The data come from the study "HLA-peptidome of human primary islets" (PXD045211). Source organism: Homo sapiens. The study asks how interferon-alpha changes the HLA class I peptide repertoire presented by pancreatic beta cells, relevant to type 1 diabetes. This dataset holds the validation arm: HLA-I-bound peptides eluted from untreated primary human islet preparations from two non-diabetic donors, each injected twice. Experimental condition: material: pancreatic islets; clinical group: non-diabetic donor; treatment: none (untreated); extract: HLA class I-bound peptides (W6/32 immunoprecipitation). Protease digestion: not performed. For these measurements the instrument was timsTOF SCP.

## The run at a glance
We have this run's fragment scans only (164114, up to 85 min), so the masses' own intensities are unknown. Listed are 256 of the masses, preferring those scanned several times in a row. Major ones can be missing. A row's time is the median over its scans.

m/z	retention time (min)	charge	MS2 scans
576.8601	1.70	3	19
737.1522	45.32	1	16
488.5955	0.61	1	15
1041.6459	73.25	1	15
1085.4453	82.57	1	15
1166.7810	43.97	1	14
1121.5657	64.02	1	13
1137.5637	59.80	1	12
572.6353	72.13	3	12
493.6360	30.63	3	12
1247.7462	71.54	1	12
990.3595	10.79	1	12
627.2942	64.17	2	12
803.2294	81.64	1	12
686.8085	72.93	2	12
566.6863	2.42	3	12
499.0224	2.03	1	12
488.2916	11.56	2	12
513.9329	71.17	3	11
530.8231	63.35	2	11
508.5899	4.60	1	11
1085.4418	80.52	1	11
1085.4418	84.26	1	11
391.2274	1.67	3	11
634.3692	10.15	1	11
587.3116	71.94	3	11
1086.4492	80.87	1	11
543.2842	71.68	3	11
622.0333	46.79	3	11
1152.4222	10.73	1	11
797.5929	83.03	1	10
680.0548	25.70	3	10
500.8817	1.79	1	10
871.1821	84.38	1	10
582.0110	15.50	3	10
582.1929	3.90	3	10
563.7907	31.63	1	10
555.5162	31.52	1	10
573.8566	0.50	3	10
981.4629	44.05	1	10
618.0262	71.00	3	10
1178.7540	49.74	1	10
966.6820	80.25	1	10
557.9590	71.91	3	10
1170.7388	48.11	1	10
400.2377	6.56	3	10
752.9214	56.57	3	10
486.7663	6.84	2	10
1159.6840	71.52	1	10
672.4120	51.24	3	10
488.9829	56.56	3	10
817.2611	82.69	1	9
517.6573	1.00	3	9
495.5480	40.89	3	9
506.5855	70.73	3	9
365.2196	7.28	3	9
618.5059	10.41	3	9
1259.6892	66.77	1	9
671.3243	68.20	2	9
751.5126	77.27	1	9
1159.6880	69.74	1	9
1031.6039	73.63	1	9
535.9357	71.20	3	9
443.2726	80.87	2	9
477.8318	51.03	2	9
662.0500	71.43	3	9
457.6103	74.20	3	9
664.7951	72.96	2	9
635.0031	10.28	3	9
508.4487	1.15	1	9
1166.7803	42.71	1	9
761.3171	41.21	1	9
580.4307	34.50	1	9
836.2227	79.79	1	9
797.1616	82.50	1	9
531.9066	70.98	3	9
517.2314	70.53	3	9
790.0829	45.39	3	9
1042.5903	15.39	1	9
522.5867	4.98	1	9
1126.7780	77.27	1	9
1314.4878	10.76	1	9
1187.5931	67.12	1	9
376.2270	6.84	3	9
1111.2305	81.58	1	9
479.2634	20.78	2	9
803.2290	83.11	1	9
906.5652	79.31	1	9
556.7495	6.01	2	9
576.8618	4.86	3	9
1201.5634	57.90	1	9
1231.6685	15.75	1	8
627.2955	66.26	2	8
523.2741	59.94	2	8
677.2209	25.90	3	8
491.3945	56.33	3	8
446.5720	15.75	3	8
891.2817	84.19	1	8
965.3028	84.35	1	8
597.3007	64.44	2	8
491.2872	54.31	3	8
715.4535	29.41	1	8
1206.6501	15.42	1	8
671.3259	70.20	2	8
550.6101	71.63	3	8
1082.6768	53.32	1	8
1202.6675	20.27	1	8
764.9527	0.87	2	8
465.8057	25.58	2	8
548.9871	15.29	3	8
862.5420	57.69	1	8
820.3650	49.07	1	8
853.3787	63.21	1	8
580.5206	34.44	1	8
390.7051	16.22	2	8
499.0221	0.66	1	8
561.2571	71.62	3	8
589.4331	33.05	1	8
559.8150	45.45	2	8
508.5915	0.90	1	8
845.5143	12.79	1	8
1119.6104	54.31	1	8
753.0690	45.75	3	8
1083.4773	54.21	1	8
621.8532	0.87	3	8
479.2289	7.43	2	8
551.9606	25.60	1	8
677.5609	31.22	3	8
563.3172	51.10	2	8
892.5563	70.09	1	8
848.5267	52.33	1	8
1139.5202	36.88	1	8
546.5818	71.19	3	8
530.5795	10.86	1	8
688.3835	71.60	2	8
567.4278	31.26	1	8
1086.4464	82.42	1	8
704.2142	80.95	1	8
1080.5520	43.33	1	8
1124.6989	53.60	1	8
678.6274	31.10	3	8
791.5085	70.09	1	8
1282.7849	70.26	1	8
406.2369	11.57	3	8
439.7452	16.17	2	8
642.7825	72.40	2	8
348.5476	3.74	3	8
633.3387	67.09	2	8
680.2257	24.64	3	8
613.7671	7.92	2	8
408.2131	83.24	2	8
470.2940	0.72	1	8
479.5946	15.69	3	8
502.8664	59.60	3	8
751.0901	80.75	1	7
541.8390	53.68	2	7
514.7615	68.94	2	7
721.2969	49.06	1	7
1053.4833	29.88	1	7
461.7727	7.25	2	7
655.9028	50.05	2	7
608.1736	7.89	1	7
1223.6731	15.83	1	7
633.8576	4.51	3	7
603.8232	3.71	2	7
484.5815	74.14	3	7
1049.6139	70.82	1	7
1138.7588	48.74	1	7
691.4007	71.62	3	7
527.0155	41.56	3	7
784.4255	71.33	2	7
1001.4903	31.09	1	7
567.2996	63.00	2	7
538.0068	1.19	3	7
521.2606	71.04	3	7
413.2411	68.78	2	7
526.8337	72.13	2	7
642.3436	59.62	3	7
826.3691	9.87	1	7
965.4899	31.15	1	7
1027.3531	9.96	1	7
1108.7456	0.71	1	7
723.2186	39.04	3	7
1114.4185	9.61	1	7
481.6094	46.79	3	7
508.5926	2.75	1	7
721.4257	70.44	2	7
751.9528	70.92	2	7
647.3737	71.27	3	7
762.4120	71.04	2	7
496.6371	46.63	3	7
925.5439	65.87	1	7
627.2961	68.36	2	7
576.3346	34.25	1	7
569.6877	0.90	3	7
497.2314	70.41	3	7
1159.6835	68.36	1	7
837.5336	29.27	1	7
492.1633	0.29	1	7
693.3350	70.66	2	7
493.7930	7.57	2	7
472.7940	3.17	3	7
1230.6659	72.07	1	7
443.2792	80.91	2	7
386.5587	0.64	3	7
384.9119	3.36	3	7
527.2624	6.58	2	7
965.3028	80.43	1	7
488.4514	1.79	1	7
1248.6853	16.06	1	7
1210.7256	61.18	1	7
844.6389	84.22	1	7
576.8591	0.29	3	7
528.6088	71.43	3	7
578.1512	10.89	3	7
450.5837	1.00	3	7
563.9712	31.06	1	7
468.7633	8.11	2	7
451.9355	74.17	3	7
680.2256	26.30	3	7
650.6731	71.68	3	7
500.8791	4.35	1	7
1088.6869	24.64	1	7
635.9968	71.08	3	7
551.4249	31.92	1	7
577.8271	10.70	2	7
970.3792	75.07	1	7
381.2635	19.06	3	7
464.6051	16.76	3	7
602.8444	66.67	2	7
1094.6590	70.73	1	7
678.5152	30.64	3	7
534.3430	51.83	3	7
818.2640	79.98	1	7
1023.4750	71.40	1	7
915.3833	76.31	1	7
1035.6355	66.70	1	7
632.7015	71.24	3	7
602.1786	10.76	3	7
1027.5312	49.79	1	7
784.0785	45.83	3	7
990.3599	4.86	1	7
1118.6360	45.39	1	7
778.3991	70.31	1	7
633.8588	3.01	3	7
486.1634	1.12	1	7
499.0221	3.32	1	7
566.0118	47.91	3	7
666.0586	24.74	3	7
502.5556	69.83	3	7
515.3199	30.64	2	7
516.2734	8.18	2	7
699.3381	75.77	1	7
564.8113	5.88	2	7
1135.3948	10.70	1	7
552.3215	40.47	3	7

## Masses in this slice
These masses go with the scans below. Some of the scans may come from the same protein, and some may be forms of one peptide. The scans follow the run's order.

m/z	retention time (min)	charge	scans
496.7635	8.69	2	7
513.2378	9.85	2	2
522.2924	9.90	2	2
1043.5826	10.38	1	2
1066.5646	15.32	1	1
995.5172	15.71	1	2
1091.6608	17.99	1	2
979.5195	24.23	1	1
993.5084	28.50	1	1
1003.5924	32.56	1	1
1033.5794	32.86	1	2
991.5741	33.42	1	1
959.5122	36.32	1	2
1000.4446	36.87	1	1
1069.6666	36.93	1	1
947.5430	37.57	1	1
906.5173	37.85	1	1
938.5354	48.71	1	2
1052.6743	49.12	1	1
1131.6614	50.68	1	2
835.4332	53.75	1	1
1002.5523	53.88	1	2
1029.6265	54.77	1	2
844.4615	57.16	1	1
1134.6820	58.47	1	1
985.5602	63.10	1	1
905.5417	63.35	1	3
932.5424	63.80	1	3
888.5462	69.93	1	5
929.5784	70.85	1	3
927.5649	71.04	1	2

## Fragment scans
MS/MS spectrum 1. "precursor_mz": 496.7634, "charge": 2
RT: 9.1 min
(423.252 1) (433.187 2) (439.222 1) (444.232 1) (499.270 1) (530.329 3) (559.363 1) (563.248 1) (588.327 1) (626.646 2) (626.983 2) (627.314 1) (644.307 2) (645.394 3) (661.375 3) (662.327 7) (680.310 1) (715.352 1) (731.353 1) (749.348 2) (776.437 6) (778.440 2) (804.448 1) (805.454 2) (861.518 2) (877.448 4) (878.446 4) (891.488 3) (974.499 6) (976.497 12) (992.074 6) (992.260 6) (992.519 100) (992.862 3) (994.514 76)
Fragment matches: 439.22 [b8++], 444.23 [y8-H2O++], 563.25 [b5+], 644.31 [b6-H2O+], 645.39 [y6+], 662.33 [b6+], 731.35 [b7-H2O+], 749.35 [b7+], 776.44 [y7+], 877.45 [b8+], 878.45 [b8+ isotope], 992.52 [precursor+]
ID: SEMSKVSKP (confidence 90%)
Protein: General transcription factor 3C polypeptide 2 (GTF3C2, Q8WUA4)

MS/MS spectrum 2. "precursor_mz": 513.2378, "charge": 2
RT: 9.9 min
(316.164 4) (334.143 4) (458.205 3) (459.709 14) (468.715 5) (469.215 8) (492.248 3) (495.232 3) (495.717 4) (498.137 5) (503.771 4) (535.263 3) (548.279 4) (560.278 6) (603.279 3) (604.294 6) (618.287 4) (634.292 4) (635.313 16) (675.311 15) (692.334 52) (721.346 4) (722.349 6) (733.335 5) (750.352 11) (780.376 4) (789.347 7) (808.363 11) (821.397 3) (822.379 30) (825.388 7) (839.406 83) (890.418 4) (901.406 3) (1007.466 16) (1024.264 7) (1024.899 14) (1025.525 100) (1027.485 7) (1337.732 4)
Fragment matches: 334.14 [b3+], 459.71 [b9-H2O++], 468.72 [b9++], 548.28 [y5+], 618.29 [y6-NH3+], 634.29 [b6+], 635.31 [y6+], 675.31 [y7-NH3+], 692.33 [y7+], 780.38 [a8+], 808.36 [b8+], 821.40 [y8-H2O+], 822.38 [y8-NH3+], 839.41 [y8+]
ID: GEFGSRSSQA (confidence 99%)
Protein: General transcription and DNA repair factor IIH helicase/translocase subunit XPB (ERCC3, P19447)

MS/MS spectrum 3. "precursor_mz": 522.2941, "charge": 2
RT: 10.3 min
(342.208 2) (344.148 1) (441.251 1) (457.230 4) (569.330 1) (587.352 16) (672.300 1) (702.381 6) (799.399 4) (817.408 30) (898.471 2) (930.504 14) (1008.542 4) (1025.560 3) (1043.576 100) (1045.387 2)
Fragment matches: 342.21 [b3+], 344.15 [int LDD], 441.25 [int PSKQ], 457.23 [b4+], 587.35 [y5+], 702.38 [y6+], 799.40 [y7-H2O+], 817.41 [y7+], 930.50 [y8+], 1043.58 [precursor+]
ID: LLDDPSKQK (confidence 99%)
Protein: SWI/SNF-related matrix-associated actin-dependent regulator of chromatin subfamily D member 2 (SMARCD2, Q92925) (or a close relative)

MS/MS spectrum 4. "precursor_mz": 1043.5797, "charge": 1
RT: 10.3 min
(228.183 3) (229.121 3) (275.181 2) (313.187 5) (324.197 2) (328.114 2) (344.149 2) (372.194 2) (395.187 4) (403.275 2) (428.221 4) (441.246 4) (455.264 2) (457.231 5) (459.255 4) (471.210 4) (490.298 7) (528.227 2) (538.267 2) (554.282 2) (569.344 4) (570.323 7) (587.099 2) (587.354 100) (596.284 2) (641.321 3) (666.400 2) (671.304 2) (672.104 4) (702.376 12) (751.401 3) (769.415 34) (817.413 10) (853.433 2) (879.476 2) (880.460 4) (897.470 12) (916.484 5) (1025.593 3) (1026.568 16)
The same neutral mass as scan 3, in a different charge state and at about the same time. Shared peaks include scan 3's b4+, y5+, y6+ and y7+.
Fragment matches: 229.12 [int LD], 275.18 [y2+], 313.19 [int PSK], 328.11 [int DDP], 344.15 [int LDD], 403.28 [y3+], 428.22 [int DPSK], 441.25 [int PSKQ], 457.23 [b4+], 490.30 [y4+], 554.28 [b5+], 569.34 [y5-H2O+], 570.32 [y5-NH3+], 587.35 [y5+], 641.32 [b6+], 702.38 [y6+], 751.40 [b7-H2O+], 769.42 [b7+], 817.41 [y7+], 879.48 [b8-H2O+], 880.46 [b8-NH3+], 897.47 [b8+], 1025.59 [precursor-H2O+], 1026.57 [precursor-NH3+]
ID: LLDDPSKQK (confidence 99%)
Protein: SWI/SNF-related matrix-associated actin-dependent regulator of chromatin subfamily D member 2 (SMARCD2, Q92925) (or a close relative)

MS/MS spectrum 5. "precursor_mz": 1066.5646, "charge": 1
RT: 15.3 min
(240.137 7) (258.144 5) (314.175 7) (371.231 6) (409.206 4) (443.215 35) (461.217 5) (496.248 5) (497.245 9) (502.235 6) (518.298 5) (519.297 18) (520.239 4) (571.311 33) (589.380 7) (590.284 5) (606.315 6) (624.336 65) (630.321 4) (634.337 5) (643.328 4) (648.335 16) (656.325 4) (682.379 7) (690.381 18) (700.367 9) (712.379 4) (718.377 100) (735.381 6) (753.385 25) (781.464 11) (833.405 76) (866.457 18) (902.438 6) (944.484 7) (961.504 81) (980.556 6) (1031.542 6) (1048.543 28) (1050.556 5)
Fragment matches: 240.14 [int EK-H2O], 258.14 [int EK], 314.18 [b3+], 371.23 [int IEK], 443.22 [b4+], 496.25 [y4+], 518.30 [int IEKF], 519.30 [int KFDK], 520.24 [int EKFD], 571.31 [b5+], 606.32 [y5-H2O+], 624.34 [y5+], 690.38 [a6+], 700.37 [b6-H2O+], 718.38 [b6+], 735.38 [y6-H2O+], 753.39 [y6+], 833.41 [b7+], 866.46 [y7+], 944.48 [b8-NH3+], 961.50 [b8+], 1048.54 [precursor-H2O+]
ID: AEIEKFDKS (confidence 99%)
Protein: Thymosin beta-4, Y-chromosomal (TMSB4Y, O14604) (or a close relative)

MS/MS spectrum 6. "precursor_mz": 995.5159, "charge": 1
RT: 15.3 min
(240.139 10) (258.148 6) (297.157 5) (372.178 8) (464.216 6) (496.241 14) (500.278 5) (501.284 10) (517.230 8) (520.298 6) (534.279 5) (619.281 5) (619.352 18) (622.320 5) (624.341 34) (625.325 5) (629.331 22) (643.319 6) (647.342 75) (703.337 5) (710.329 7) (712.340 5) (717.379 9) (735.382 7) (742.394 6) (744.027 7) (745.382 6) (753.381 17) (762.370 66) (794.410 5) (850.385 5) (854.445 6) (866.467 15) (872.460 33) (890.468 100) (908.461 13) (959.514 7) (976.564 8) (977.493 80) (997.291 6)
Relative to scan 5, this peptide measures about 71.05 Da lighter. The peaks in common include that scan's y4+, y5+, y6+ and y7+. Moved by the same mass: scan 5's b6+ to 647.34 (b5+ here), b7+ to 762.37 (b6+ here), b8+ to 890.47 (b7+ here).
Fragment matches: 240.14 [int EK-H2O], 258.15 [int EK], 372.18 [b3+], 496.24 [y4+], 500.28 [b4+], 619.35 [a5+], 624.34 [y5+], 629.33 [b5-H2O+], 647.34 [b5+], 753.38 [y6+], 762.37 [b6+], 866.47 [y7+], 872.46 [b7-H2O+], 890.47 [b7+], 977.49 [precursor-H2O+]
ID: EIEKFDKS (confidence 99%)
Protein: Thymosin beta-4, Y-chromosomal (TMSB4Y, O14604) (or a close relative)

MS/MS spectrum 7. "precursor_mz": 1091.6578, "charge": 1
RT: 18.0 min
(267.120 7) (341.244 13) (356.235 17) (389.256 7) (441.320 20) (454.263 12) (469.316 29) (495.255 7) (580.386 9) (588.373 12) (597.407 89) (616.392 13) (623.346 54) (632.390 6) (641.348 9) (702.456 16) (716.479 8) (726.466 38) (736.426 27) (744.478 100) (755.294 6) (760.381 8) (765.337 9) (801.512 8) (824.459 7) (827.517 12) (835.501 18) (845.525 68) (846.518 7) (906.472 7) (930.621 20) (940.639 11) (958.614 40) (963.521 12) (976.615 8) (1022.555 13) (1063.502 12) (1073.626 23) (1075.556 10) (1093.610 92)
Fragment matches: 356.24 [b3+], 389.26 [int LKF], 441.32 [a4+], 469.32 [b4+], 495.26 [y4+], 580.39 [b5-NH3+], 597.41 [b5+], 623.35 [y5+], 716.48 [a6+], 726.47 [b6-H2O+], 736.43 [y6+], 744.48 [b6+], 827.52 [b7-H2O+], 835.50 [y7+], 845.53 [b7+], 846.52 [b7+ isotope], 930.62 [a8+], 958.61 [b8+], 1073.63 [precursor-H2O+]
ID: KQVLKFTLD (confidence 99%)
Protein: Large ribosomal subunit protein eL22 (RPL22, P35268)

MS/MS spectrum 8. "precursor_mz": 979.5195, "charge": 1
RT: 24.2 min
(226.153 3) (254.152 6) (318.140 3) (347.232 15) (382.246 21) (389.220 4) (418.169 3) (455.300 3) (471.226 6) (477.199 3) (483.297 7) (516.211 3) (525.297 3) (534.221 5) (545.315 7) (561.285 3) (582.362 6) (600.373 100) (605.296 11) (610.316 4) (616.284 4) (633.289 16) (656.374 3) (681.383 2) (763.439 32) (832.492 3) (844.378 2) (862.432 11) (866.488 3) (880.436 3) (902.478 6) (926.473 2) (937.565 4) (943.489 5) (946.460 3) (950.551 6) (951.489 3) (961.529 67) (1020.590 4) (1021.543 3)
Fragment matches: 254.15 [int PGV], 318.14 [int YPG], 347.23 [y3+], 382.25 [int PGVK], 477.20 [b4+], 483.30 [int PGVKT], 516.21 [b5-H2O+], 534.22 [b5+], 582.36 [y6-H2O+], 600.37 [y6+], 605.30 [a6+], 633.29 [b6+], 763.44 [y7+], 862.43 [b8+]
ID: SEYPGVKTV (confidence 99%)
Protein: Neuronal acetylcholine receptor subunit alpha-7 (CHRNA7, P36544)

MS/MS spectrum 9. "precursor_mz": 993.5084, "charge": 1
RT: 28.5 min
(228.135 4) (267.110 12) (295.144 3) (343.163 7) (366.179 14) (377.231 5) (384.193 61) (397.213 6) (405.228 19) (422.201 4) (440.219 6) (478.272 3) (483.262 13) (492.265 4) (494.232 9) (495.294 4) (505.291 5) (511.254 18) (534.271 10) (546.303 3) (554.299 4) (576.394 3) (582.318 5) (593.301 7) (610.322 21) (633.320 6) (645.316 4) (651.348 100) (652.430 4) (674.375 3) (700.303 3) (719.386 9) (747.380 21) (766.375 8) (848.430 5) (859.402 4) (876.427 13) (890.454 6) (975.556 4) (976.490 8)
Fragment matches: 228.14 [b2+], 267.11 [int HE], 343.16 [b3+], 366.18 [y3-H2O+], 384.19 [y3+], 397.21 [int LDPA], 405.23 [int PAVH], 422.20 [b4-H2O+], 440.22 [b4+], 483.26 [y4+], 494.23 [b5-NH3+], 511.25 [b5+], 534.27 [int PAVHE], 554.30 [y5+], 593.30 [b6-NH3+], 610.32 [b6+], 651.35 [y6+], 719.39 [a7+], 747.38 [b7+], 766.38 [y7+], 848.43 [a8+], 859.40 [b8-NH3+], 876.43 [b8+], 976.49 [precursor-NH3+]
ID: NLDPAVHEV (confidence 99%)
Protein: GPN-loop GTPase 1 (GPN1, Q9HCN4)

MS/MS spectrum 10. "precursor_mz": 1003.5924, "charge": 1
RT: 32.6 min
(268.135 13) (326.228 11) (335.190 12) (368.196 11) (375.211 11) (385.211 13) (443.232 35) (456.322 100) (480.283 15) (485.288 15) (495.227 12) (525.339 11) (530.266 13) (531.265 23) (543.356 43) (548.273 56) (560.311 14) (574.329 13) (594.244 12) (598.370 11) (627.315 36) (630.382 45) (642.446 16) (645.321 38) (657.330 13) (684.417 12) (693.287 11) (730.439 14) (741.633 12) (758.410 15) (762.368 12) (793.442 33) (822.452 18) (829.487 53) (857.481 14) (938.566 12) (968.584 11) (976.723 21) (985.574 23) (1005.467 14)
Fragment matches: 385.21 [int SSPI], 443.23 [b4-H2O+], 456.32 [y4+], 525.34 [y5-H2O+], 530.27 [b5-H2O+], 543.36 [y5+], 548.27 [b5+], 627.32 [b6-H2O+], 630.38 [y6+], 645.32 [b6+], 758.41 [b7+], 793.44 [y7+], 829.49 [a8+], 857.48 [b8+], 985.57 [precursor-H2O+]
ID: PLYSSPIVK (confidence 99%)
Protein: Hormone-sensitive lipase (LIPE, Q05469)

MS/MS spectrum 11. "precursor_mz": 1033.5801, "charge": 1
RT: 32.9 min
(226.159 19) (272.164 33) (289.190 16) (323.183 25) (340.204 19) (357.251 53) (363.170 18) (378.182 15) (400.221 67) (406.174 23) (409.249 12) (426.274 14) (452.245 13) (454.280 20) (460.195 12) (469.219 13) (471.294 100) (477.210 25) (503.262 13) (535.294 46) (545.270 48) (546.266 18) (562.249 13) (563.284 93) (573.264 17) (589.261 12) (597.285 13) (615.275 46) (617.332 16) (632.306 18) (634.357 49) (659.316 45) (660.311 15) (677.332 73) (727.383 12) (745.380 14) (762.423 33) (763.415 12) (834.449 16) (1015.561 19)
Fragment matches: 226.16 [int PK], 272.16 [b3+], 340.20 [int NPK], 357.25 [y3+], 363.17 [int AQY], 400.22 [b4+], 406.17 [int QYN], 471.29 [y4+], 477.21 [int AQYN], 503.26 [int YNPK], 535.29 [a5+], 545.27 [b5-H2O+], 546.27 [b5-NH3+], 563.28 [b5+], 617.33 [y5-NH3+], 634.36 [y5+], 659.32 [b6-H2O+], 660.31 [b6-NH3+], 677.33 [b6+], 762.42 [y6+], 763.42 [y6+ isotope], 1015.56 [precursor-H2O+]
ID: SLAQYNPKL (confidence 99%)
Protein: Phosphatidylinositol 3-kinase regulatory subunit gamma (PIK3R3, Q92569) (or a close relative)

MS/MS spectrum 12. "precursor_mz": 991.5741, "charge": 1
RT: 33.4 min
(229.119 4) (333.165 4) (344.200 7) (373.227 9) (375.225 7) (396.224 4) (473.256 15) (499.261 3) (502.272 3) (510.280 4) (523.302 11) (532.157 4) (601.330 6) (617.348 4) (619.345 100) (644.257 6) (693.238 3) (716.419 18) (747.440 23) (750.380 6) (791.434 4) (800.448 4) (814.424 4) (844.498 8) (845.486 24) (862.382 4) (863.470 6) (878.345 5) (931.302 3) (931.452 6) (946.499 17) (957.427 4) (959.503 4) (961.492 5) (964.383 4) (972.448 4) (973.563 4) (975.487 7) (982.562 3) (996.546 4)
Fragment matches: 229.12 [int VE], 344.20 [int PFV], 373.23 [b3+], 375.23 [y3+], 601.33 [y5-H2O+], 617.35 [b5+], 619.35 [y5+], 716.42 [b6+], 747.44 [y6+], 844.50 [y7+], 973.56 [precursor-H2O+]
ID: FPKPFVEK (confidence 99%)
Protein: Inositol hexakisphosphate and diphosphoinositol-pentakisphosphate kinase 1 (PPIP5K1, Q6PFW1)

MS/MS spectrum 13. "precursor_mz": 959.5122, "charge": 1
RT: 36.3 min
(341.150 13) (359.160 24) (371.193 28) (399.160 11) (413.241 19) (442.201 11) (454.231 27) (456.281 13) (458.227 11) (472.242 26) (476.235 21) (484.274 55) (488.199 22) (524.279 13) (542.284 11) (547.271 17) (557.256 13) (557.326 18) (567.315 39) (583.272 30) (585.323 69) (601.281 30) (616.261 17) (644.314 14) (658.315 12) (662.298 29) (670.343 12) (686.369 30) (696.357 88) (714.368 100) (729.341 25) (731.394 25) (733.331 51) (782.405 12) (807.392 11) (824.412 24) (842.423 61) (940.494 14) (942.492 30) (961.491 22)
Fragment matches: 341.15 [int TEQ-H2O], 359.16 [int TEQ], 371.19 [int LADA], 413.24 [b4+], 456.28 [a5+], 458.23 [y4-H2O+], 476.24 [y4+], 484.27 [b5+], 547.27 [y5+], 557.33 [a6+], 567.32 [b6-H2O+], 585.32 [b6+], 662.30 [y6+], 686.37 [a7+], 696.36 [b7-H2O+], 714.37 [b7+], 733.33 [y7+], 824.41 [b8-H2O+], 842.42 [b8+]
ID: ILADATEQV (confidence 95%)
Protein: Apoptosis inhibitor 5 (API5, Q9BZZ5)

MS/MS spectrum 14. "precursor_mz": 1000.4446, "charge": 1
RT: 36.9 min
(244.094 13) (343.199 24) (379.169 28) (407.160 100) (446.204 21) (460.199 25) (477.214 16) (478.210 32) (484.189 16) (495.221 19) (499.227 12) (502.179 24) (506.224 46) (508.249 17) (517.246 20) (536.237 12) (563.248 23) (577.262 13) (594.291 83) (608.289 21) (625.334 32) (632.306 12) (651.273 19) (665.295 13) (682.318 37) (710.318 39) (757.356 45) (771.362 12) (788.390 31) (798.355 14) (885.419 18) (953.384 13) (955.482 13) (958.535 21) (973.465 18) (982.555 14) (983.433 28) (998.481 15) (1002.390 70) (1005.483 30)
Fragment matches: 244.09 [b2+], 407.16 [b3+], 477.21 [y5-H2O+], 495.22 [y5+], 506.22 [b4+], 563.25 [b5+], 577.26 [y6-NH3+], 594.29 [y6+], 682.32 [a6+], 710.32 [b6+], 757.36 [y7+]
ID: NEYVGFSNA (confidence 99%)
Protein: Glutaminase kidney isoform, mitochondrial (GLS, O94925)

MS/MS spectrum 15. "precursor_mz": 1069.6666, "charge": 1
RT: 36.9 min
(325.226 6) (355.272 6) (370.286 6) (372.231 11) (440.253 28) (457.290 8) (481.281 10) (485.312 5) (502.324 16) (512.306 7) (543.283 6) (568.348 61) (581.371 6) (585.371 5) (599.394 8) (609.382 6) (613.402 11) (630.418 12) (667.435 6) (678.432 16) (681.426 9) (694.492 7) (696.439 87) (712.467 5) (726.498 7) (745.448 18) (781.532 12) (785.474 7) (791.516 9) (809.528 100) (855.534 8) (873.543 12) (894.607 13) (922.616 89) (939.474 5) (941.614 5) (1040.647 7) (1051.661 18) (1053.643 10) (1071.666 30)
Fragment matches: 325.23 [b3+], 355.27 [int KLL], 370.29 [int KKL], 372.23 [int KDK], 440.25 [b4+], 485.31 [int DKKL], 502.32 [y4+], 568.35 [b5+], 613.40 [y5-NH3+], 630.42 [y5+], 678.43 [b6-H2O+], 696.44 [b6+], 745.45 [y6+], 781.53 [a7+], 791.52 [b7-H2O+], 809.53 [b7+], 855.53 [y7-H2O+], 873.54 [y7+], 894.61 [a8+], 922.62 [b8+], 1051.66 [precursor-H2O+]
ID: PVKDKKLLE (confidence 99%)
Protein: ATP synthase F(0) complex subunit f, mitochondrial (ATP5MF, P56134)

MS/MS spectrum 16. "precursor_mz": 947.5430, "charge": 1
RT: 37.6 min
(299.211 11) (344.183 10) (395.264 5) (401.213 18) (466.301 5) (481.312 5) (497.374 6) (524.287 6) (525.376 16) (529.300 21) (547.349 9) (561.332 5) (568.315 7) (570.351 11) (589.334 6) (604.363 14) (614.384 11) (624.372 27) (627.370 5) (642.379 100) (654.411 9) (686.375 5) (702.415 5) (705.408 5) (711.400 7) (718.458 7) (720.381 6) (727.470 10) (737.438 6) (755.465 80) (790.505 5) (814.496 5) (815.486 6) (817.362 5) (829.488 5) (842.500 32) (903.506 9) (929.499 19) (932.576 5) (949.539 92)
Fragment matches: 299.21 [int IGK], 344.18 [b3+], 401.21 [b4+], 529.30 [b5+], 547.35 [y5+], 604.36 [y6+], 614.38 [a6+], 624.37 [b6-H2O+], 642.38 [b6+], 727.47 [a7+], 737.44 [b7-H2O+], 755.47 [b7+], 814.50 [a8+], 829.49 [y8-NH3+], 842.50 [b8+]
ID: TEIGKLLSS (confidence 99%)
Protein: Thymidylate kinase (DTYMK, P23919)

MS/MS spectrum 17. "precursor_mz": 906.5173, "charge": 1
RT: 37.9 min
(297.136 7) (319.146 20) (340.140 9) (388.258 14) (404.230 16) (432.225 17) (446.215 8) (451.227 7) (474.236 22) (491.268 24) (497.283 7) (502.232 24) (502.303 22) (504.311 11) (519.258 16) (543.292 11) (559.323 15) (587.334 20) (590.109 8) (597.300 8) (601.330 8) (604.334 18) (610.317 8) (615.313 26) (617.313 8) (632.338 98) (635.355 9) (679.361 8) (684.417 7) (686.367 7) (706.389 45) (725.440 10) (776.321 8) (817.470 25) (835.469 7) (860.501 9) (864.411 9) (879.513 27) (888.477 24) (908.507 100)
Fragment matches: 319.15 [int FGN], 388.26 [y4+], 432.23 [int LFGN], 491.27 [a5+], 502.23 [b5-NH3+], 502.30 [y5+], 519.26 [b5+], 559.32 [y6+], 615.31 [b6-NH3+], 632.34 [b6+], 706.39 [y7+], 817.47 [b8+]
ID: SLFGNIKGA (confidence 99%)
Protein: Mannosyl-oligosaccharide 1,2-alpha-mannosidase IA (MAN1A1, P33908)

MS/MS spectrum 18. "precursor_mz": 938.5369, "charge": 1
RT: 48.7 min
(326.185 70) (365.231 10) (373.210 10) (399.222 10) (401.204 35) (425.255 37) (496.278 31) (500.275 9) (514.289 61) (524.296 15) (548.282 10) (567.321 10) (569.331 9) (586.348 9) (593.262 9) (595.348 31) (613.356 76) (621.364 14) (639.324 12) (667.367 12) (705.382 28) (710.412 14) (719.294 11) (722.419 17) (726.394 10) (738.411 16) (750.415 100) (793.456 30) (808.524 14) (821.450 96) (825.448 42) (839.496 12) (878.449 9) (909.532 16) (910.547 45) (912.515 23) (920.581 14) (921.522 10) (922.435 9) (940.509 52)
Fragment matches: 326.19 [y3+], 373.21 [a4+], 401.20 [b4+], 425.26 [y4+], 496.28 [b5-H2O+], 514.29 [b5+], 595.35 [b6-H2O+], 613.36 [b6+], 667.37 [y6+], 722.42 [a7+], 738.41 [y7+], 750.42 [b7+], 793.46 [a8+], 821.45 [b8+], 921.52 [precursor-NH3+]
ID: SLAELVHAV (confidence 99%)
Protein: Sestrin-1 (SESN1, Q9Y6P5)

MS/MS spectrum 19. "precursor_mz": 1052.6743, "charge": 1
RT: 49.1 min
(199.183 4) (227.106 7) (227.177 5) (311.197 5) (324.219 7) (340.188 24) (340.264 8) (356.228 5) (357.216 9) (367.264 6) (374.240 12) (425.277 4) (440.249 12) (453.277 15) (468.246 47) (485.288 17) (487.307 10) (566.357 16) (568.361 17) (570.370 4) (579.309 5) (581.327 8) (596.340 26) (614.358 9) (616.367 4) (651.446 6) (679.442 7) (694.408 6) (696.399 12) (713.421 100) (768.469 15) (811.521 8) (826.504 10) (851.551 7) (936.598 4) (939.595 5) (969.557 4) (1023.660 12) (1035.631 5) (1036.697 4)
Fragment matches: 199.18 [a2+], 227.11 [int PE], 227.18 [b2+], 340.19 [int IPE], 340.26 [b3+], 356.23 [y3-H2O+], 374.24 [y3+], 453.28 [int IIPE], 468.25 [int PEIQ], 566.36 [b5+], 596.34 [int PEIQK], 616.37 [y5+], 651.45 [a6+], 679.44 [b6+], 696.40 [y6-NH3+], 713.42 [y6+], 826.50 [y7+], 939.60 [y8+]
ID: IIIPEIQKV (confidence 99%)
Protein: Exportin-2 (CSE1L, P55060)

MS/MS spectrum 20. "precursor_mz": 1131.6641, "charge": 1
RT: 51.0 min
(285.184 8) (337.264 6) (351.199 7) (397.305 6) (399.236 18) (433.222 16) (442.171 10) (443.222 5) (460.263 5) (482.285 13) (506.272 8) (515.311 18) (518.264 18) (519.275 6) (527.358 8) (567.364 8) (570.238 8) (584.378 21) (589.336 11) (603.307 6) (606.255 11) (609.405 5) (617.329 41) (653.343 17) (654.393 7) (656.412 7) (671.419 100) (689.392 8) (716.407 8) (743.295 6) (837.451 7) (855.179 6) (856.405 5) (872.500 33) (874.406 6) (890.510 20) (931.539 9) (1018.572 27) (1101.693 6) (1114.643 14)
Fragment matches: 518.26 [b5+], 519.28 [b5+ isotope], 589.34 [a6+], 617.33 [b6+], 654.39 [y6-NH3+], 671.42 [y6+], 716.41 [b7+], 872.50 [b8+], 1114.64 [precursor-NH3+]
ID: ALFEGVVRQI (confidence 99%)
Protein: GTP-binding protein RAD (RRAD, P55042)

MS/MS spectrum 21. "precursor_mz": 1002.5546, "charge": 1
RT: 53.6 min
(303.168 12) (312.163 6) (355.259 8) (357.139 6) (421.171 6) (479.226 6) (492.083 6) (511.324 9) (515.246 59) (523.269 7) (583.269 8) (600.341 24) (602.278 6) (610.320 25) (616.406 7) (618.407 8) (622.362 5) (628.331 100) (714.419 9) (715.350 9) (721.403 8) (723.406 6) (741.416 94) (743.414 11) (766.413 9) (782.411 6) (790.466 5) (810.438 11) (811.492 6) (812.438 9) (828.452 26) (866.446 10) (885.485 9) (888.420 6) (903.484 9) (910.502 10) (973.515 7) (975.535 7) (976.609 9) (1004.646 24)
Fragment matches: 303.17 [int SSK], 515.25 [b5+], 600.34 [a6+], 610.32 [b6-H2O+], 616.41 [y6+], 628.33 [b6+], 723.41 [b7-H2O+], 741.42 [b7+], 790.47 [y8+], 810.44 [b8-H2O+], 828.45 [b8+], 885.49 [b9+]
ID: PDSSKLLSGV (confidence 99%)
Protein: Mannosyl-oligosaccharide 1,2-alpha-mannosidase IA (MAN1A1, P33908)

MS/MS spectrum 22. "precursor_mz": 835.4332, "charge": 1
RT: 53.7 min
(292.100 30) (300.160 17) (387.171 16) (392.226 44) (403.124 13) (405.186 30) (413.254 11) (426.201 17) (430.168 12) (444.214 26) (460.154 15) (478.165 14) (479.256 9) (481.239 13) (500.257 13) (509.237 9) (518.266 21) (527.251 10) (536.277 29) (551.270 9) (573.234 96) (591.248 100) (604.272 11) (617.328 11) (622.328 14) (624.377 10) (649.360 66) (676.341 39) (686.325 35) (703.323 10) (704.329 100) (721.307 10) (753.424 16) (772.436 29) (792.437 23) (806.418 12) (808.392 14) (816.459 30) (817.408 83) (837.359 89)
Fragment matches: 292.10 [int GSM[+15.9949]], 300.16 [b3+], 392.23 [y3+], 405.19 [int LGSM[+15.9949]], 426.20 [b5-H2O+], 444.21 [b5+], 479.26 [y4+], 518.27 [y5-H2O+], 527.25 [b6-CH4SO+], 536.28 [y5+], 573.23 [b6-H2O+], 591.25 [b6+], 649.36 [y6+], 676.34 [a7+], 686.33 [b7-H2O+], 704.33 [b7+], 817.41 [precursor-H2O+]
ID: DALGSM[+15.9949]LI (confidence 85%) or EVASGM[+15.9949]IL (confidence 15%)
The fragments do not clearly separate these candidates.
Protein: Survival motor neuron protein (SMN1, Q16637)

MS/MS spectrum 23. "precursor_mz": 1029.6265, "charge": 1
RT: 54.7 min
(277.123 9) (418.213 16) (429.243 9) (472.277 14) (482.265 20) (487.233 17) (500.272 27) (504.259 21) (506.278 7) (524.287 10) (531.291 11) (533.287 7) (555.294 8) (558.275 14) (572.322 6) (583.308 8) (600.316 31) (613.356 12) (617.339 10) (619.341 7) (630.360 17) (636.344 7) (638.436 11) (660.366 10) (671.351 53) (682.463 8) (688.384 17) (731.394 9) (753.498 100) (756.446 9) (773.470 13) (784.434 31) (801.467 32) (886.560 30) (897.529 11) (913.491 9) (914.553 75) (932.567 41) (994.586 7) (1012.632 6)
Fragment matches: 277.12 [b2+], 487.23 [b4-NH3+], 504.26 [b4+], 600.32 [b5-NH3+], 617.34 [b5+], 671.35 [b6-NH3+], 682.46 [y6+], 688.38 [b6+], 753.50 [y7+], 773.47 [a7+], 784.43 [b7-NH3+], 801.47 [b7+], 886.56 [a8+], 897.53 [b8-NH3+], 914.55 [b8+]
ID: FEARIALLP (confidence 99%)
Protein: NADH dehydrogenase [ubiquinone] 1 alpha subcomplex subunit 13 (NDUFA13, Q9P0J0)
Likely interfering peptide: TLADVLYHV, charge 1, m/z 1030.56; its peaks: 418.21 [y3+], 500.27 [b5+], 531.29 [y4+], 613.36 [b6+], 630.36 [y5+], 913.49 [b8+]

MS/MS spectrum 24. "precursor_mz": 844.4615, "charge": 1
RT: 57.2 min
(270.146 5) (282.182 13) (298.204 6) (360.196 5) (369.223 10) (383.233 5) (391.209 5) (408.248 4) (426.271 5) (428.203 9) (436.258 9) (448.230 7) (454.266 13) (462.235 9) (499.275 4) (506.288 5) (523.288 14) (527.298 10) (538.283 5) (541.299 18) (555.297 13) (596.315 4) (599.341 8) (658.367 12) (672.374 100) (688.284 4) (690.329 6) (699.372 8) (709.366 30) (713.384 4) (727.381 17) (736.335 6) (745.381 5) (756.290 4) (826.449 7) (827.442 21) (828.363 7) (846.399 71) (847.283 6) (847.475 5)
Fragment matches: 270.15 [b3+], 282.18 [int APL], 383.23 [b4+], 426.27 [a5+], 436.26 [b5-H2O+], 454.27 [b5+], 462.24 [y4+], 523.29 [b6-H2O+], 541.30 [b6+], 555.30 [int PLASW], 672.37 [y6+], 709.37 [b7-H2O+], 727.38 [b7+], 826.45 [precursor-H2O+], 827.44 [precursor-NH3+]
ID: TAPLASWV (confidence 99%)
Protein: Synaptopodin (SYNPO, Q8N3V7)

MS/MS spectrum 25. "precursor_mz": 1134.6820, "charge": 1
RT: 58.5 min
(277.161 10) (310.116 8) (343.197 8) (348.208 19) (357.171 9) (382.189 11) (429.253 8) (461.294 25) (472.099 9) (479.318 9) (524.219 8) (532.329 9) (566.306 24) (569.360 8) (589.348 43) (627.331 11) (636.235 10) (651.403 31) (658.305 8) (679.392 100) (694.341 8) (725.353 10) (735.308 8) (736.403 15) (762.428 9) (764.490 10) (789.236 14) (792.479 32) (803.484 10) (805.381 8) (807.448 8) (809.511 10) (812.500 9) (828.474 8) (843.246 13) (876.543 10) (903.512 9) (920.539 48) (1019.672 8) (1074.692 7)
Fragment matches: 343.20 [y3+], 348.21 [int PHL], 382.19 [int FPH], 429.25 [b4+], 461.29 [int PHLL], 566.31 [b5+], 569.36 [y5+], 589.35 [int PHLLQ], 651.40 [a6+], 679.39 [b6+], 764.49 [a7+], 792.48 [b7+], 803.48 [y7+], 903.51 [b8-NH3+], 920.54 [b8+]
ID: ALFPHLLQPV (confidence 99%)
Protein: Exportin-2 (CSE1L, P55060)

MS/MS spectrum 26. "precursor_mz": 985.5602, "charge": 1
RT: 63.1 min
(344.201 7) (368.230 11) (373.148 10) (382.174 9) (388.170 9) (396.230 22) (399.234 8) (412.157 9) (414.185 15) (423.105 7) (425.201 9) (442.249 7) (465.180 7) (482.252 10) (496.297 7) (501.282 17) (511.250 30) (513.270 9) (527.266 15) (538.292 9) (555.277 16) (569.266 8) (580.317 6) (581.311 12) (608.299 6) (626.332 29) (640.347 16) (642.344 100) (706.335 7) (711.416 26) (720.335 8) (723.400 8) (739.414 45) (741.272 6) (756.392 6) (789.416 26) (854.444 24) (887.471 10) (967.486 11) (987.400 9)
Fragment matches: 344.20 [b3+], 396.23 [int PANI], 511.25 [int PANID], 527.27 [int PFPAN], 626.33 [b6+], 640.35 [int PFPANI], 642.34 [y6+], 711.42 [a7+], 739.41 [b7+], 789.42 [y7+], 854.44 [b8+]
ID: VPFPANIDI (confidence 90%)
Protein: GPN-loop GTPase 1 (GPN1, Q9HCN4)

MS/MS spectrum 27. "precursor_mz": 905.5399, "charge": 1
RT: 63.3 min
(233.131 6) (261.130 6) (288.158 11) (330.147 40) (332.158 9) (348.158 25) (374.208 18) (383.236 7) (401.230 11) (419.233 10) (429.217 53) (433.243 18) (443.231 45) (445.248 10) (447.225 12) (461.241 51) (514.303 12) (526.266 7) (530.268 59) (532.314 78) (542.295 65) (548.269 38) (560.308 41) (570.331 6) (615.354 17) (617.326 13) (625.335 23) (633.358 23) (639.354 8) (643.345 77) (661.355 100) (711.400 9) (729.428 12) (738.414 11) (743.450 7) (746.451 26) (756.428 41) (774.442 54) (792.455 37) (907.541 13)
Fragment matches: 288.16 [int SVT], 330.15 [int PYS-H2O], 348.16 [int PYS], 374.21 [b3+], 433.24 [a4+], 443.23 [b4-H2O+], 447.23 [int PYSV], 461.24 [b4+], 532.31 [a5+], 542.30 [b5-H2O+], 548.27 [int PYSVT], 560.31 [b5+], 633.36 [a6+], 643.35 [b6-H2O+], 661.36 [b6+], 746.45 [a7+], 756.43 [b7-H2O+], 774.44 [b7+], 792.46 [y7+]
ID: LPYSVTLI (confidence 95%)
Protein: LIM domain kinase 2 (LIMK2, P53671)

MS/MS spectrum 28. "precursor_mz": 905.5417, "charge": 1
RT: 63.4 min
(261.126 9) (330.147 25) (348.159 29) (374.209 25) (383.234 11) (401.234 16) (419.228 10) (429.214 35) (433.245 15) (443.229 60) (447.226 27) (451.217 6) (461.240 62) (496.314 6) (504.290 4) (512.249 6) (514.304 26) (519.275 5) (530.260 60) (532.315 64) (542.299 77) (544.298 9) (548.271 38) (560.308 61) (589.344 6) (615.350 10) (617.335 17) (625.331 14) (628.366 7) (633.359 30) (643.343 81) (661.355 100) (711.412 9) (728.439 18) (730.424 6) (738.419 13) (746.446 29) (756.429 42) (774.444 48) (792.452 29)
Same precursor as scan 27 and at about the same time. The peaks in common include scan 27's b3+, b4+, b5+, b6+, b7+ and y7+.
Fragment matches: 261.13 [int PY], 330.15 [int PYS-H2O], 348.16 [int PYS], 374.21 [b3+], 401.23 [int SVTL], 433.25 [a4+], 443.23 [b4-H2O+], 447.23 [int PYSV], 451.22 [int YSVT], 461.24 [b4+], 532.32 [a5+], 542.30 [b5-H2O+], 548.27 [int PYSVT], 560.31 [b5+], 633.36 [a6+], 643.34 [b6-H2O+], 661.36 [b6+], 746.45 [a7+], 756.43 [b7-H2O+], 774.44 [b7+], 792.45 [y7+]
ID: LPYSVTLI (confidence 99%)
Protein: LIM domain kinase 2 (LIMK2, P53671)

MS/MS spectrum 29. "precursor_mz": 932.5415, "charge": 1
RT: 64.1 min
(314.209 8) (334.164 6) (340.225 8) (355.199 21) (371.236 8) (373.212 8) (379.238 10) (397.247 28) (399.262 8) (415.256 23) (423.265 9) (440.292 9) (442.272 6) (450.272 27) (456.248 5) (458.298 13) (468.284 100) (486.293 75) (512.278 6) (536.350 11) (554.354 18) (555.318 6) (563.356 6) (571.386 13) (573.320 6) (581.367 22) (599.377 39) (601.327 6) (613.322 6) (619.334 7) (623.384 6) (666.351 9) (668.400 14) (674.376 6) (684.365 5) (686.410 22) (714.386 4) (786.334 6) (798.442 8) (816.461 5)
Fragment matches: 314.21 [b3+], 334.16 [y3+], 373.21 [int TAIS], 397.25 [b4-H2O+], 399.26 [int LLTA], 415.26 [b4+], 458.30 [a5+], 468.28 [b5-H2O+], 486.29 [b5+], 571.39 [a6+], 581.37 [b6-H2O+], 599.38 [b6+], 619.33 [y6+], 668.40 [b7-H2O+], 686.41 [b7+]
ID: SLLTAISEV (confidence 99%)
Protein: RPA-related protein RADX (RADX, Q6NSI4)

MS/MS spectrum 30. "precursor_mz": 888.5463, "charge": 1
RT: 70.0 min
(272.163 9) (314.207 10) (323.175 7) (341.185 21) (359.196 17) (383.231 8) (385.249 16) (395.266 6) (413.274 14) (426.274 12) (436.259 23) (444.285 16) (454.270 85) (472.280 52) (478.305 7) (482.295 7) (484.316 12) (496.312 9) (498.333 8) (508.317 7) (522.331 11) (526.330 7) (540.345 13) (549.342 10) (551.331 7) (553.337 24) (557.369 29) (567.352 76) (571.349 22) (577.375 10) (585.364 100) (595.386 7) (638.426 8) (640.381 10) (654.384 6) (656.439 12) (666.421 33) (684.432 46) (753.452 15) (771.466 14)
Fragment matches: 272.16 [b3+], 314.21 [int SLL], 341.19 [b4-H2O+], 359.20 [b4+], 385.25 [int LASL], 413.27 [int SLLV], 444.29 [a5+], 454.27 [b5-H2O+], 472.28 [b5+], 557.37 [a6+], 567.35 [b6-H2O+], 585.36 [b6+], 656.44 [a7+], 666.42 [b7-H2O+], 684.43 [b7+], 753.45 [b8-H2O+], 771.47 [b8+]
ID: SLASLLVSV (confidence 85%) or TGLLSVLSV (confidence 10%)
The fragments do not clearly separate these candidates.
Protein: Exosome complex component RRP42 (EXOSC7, Q15024)

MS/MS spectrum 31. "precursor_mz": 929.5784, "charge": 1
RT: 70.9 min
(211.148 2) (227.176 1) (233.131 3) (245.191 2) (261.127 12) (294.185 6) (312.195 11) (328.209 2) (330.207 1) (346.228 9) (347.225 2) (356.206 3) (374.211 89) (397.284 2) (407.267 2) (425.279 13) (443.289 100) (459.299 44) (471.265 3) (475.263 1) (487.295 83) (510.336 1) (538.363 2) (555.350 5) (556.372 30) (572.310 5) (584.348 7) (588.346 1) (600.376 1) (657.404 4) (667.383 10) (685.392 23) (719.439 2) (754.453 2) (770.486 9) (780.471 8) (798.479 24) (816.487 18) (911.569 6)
Fragment matches: 211.15 [b2+], 227.18 [y2-H2O+], 233.13 [int PY-CO], 245.19 [y2+], 261.13 [int PY], 294.19 [int IPT-H2O], 312.20 [int IPT], 346.23 [y3+], 347.23 [y3+ isotope], 374.21 [b3+], 425.28 [y4-H2O+], 443.29 [y4+], 459.30 [a4+], 471.27 [int PYIP], 475.26 [int YIPT], 487.30 [b4+], 538.36 [y5-H2O+], 556.37 [y5+], 572.31 [int PYIPT], 584.35 [b5+], 657.40 [a6+], 667.38 [b6-H2O+], 685.39 [b6+], 719.44 [y6+], 770.49 [a7+], 780.47 [b7-H2O+], 798.48 [b7+], 816.49 [y7+], 911.57 [precursor-H2O+]
ID: IPYIPTLI (confidence 99%)
Protein: Exportin-2 (CSE1L, P55060)

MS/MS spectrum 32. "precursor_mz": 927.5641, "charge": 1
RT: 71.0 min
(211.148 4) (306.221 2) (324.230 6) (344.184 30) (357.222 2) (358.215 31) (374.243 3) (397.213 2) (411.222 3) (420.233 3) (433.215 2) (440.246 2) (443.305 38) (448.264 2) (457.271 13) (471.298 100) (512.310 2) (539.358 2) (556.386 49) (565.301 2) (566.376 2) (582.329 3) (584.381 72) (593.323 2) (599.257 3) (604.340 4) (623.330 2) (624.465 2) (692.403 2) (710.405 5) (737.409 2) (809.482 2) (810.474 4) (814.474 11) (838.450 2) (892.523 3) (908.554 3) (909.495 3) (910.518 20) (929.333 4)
Fragment matches: 211.15 [b2+], 324.23 [b3+], 344.18 [y3+], 358.22 [int PIF], 374.24 [int IFL], 443.31 [a4+], 457.27 [y4+], 471.30 [b4+], 556.39 [a5+], 566.38 [b5-H2O+], 584.38 [b5+], 604.34 [y5+], 810.47 [b7+], 814.47 [y7+], 910.52 [precursor-NH3+]
ID: IPIFLPEV (confidence 99%)
Protein: NADH dehydrogenase [ubiquinone] 1 alpha subcomplex subunit 10, mitochondrial (NDUFA10, O95299)

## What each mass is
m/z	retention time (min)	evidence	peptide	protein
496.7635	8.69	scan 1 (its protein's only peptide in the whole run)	SEMSKVSKP	GTF3C2 (rests on one peptide)
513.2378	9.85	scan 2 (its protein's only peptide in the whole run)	GEFGSRSSQA	ERCC3 (rests on one peptide)
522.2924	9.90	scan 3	LLDDPSKQK	SMARCD2 (or a close relative)
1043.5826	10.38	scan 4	LLDDPSKQK	SMARCD2 (or a close relative)
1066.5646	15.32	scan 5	AEIEKFDKS	TMSB4Y (or a close relative)
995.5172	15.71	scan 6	EIEKFDKS	TMSB4Y (or a close relative)
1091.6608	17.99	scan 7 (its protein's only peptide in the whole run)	KQVLKFTLD	RPL22 (rests on one peptide)
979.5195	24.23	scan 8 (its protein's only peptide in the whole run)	SEYPGVKTV	CHRNA7 (rests on one peptide)
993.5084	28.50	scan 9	NLDPAVHEV	GPN1
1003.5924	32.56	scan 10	PLYSSPIVK	LIPE
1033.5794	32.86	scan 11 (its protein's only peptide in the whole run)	SLAQYNPKL	PIK3R3 (or a close relative) (rests on one peptide)
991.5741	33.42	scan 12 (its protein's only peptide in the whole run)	FPKPFVEK	PPIP5K1 (rests on one peptide)
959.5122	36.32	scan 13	ILADATEQV	API5
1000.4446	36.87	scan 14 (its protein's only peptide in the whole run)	NEYVGFSNA	GLS (rests on one peptide)
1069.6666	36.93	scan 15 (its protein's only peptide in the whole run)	PVKDKKLLE	ATP5MF (rests on one peptide)
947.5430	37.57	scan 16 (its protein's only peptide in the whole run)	TEIGKLLSS	DTYMK (rests on one peptide)
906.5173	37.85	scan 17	SLFGNIKGA	MAN1A1
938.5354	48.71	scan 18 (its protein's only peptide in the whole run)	SLAELVHAV	SESN1 (rests on one peptide)
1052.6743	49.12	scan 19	IIIPEIQKV	CSE1L
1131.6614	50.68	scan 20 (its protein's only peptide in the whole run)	ALFEGVVRQI	RRAD (rests on one peptide)
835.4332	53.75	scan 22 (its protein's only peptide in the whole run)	DALGSM[+15.9949]LI	SMN1 (rests on one peptide)
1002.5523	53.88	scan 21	PDSSKLLSGV	MAN1A1
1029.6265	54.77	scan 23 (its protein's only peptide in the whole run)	FEARIALLP	NDUFA13 (rests on one peptide)
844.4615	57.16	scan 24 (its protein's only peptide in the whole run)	TAPLASWV	SYNPO (rests on one peptide)
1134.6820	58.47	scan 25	ALFPHLLQPV	CSE1L
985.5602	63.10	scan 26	VPFPANIDI	GPN1
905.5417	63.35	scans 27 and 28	LPYSVTLI	LIMK2
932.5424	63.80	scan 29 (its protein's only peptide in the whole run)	SLLTAISEV	RADX (rests on one peptide)
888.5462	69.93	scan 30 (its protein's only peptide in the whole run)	SLASLLVSV	EXOSC7 (rests on one peptide)
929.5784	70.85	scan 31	IPYIPTLI	CSE1L
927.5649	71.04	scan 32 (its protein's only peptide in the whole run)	IPIFLPEV	NDUFA10 (rests on one peptide)

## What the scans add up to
- Scans 5 and 6: 2 peptides of Thymosin beta-4, Y-chromosomal (TMSB4Y, O14604). These scans cover residues 8-16 of its 44 residues. Each could also come from a close relative.
- Scans 9 and 26: 2 peptides of GPN-loop GTPase 1 (GPN1, Q9HCN4). These scans cover residues 54-70 of its 374 residues.
- Scans 17 and 21: 2 peptides of Mannosyl-oligosaccharide 1,2-alpha-mannosidase IA (MAN1A1, P33908). These scans cover residues 63-72 and 231-239 of its 653 residues.
- Scans 19, 25 and 31: 3 peptides of Exportin-2 (CSE1L, P55060). These scans cover residues 588-595, 684-693 and 825-833 of its 971 residues.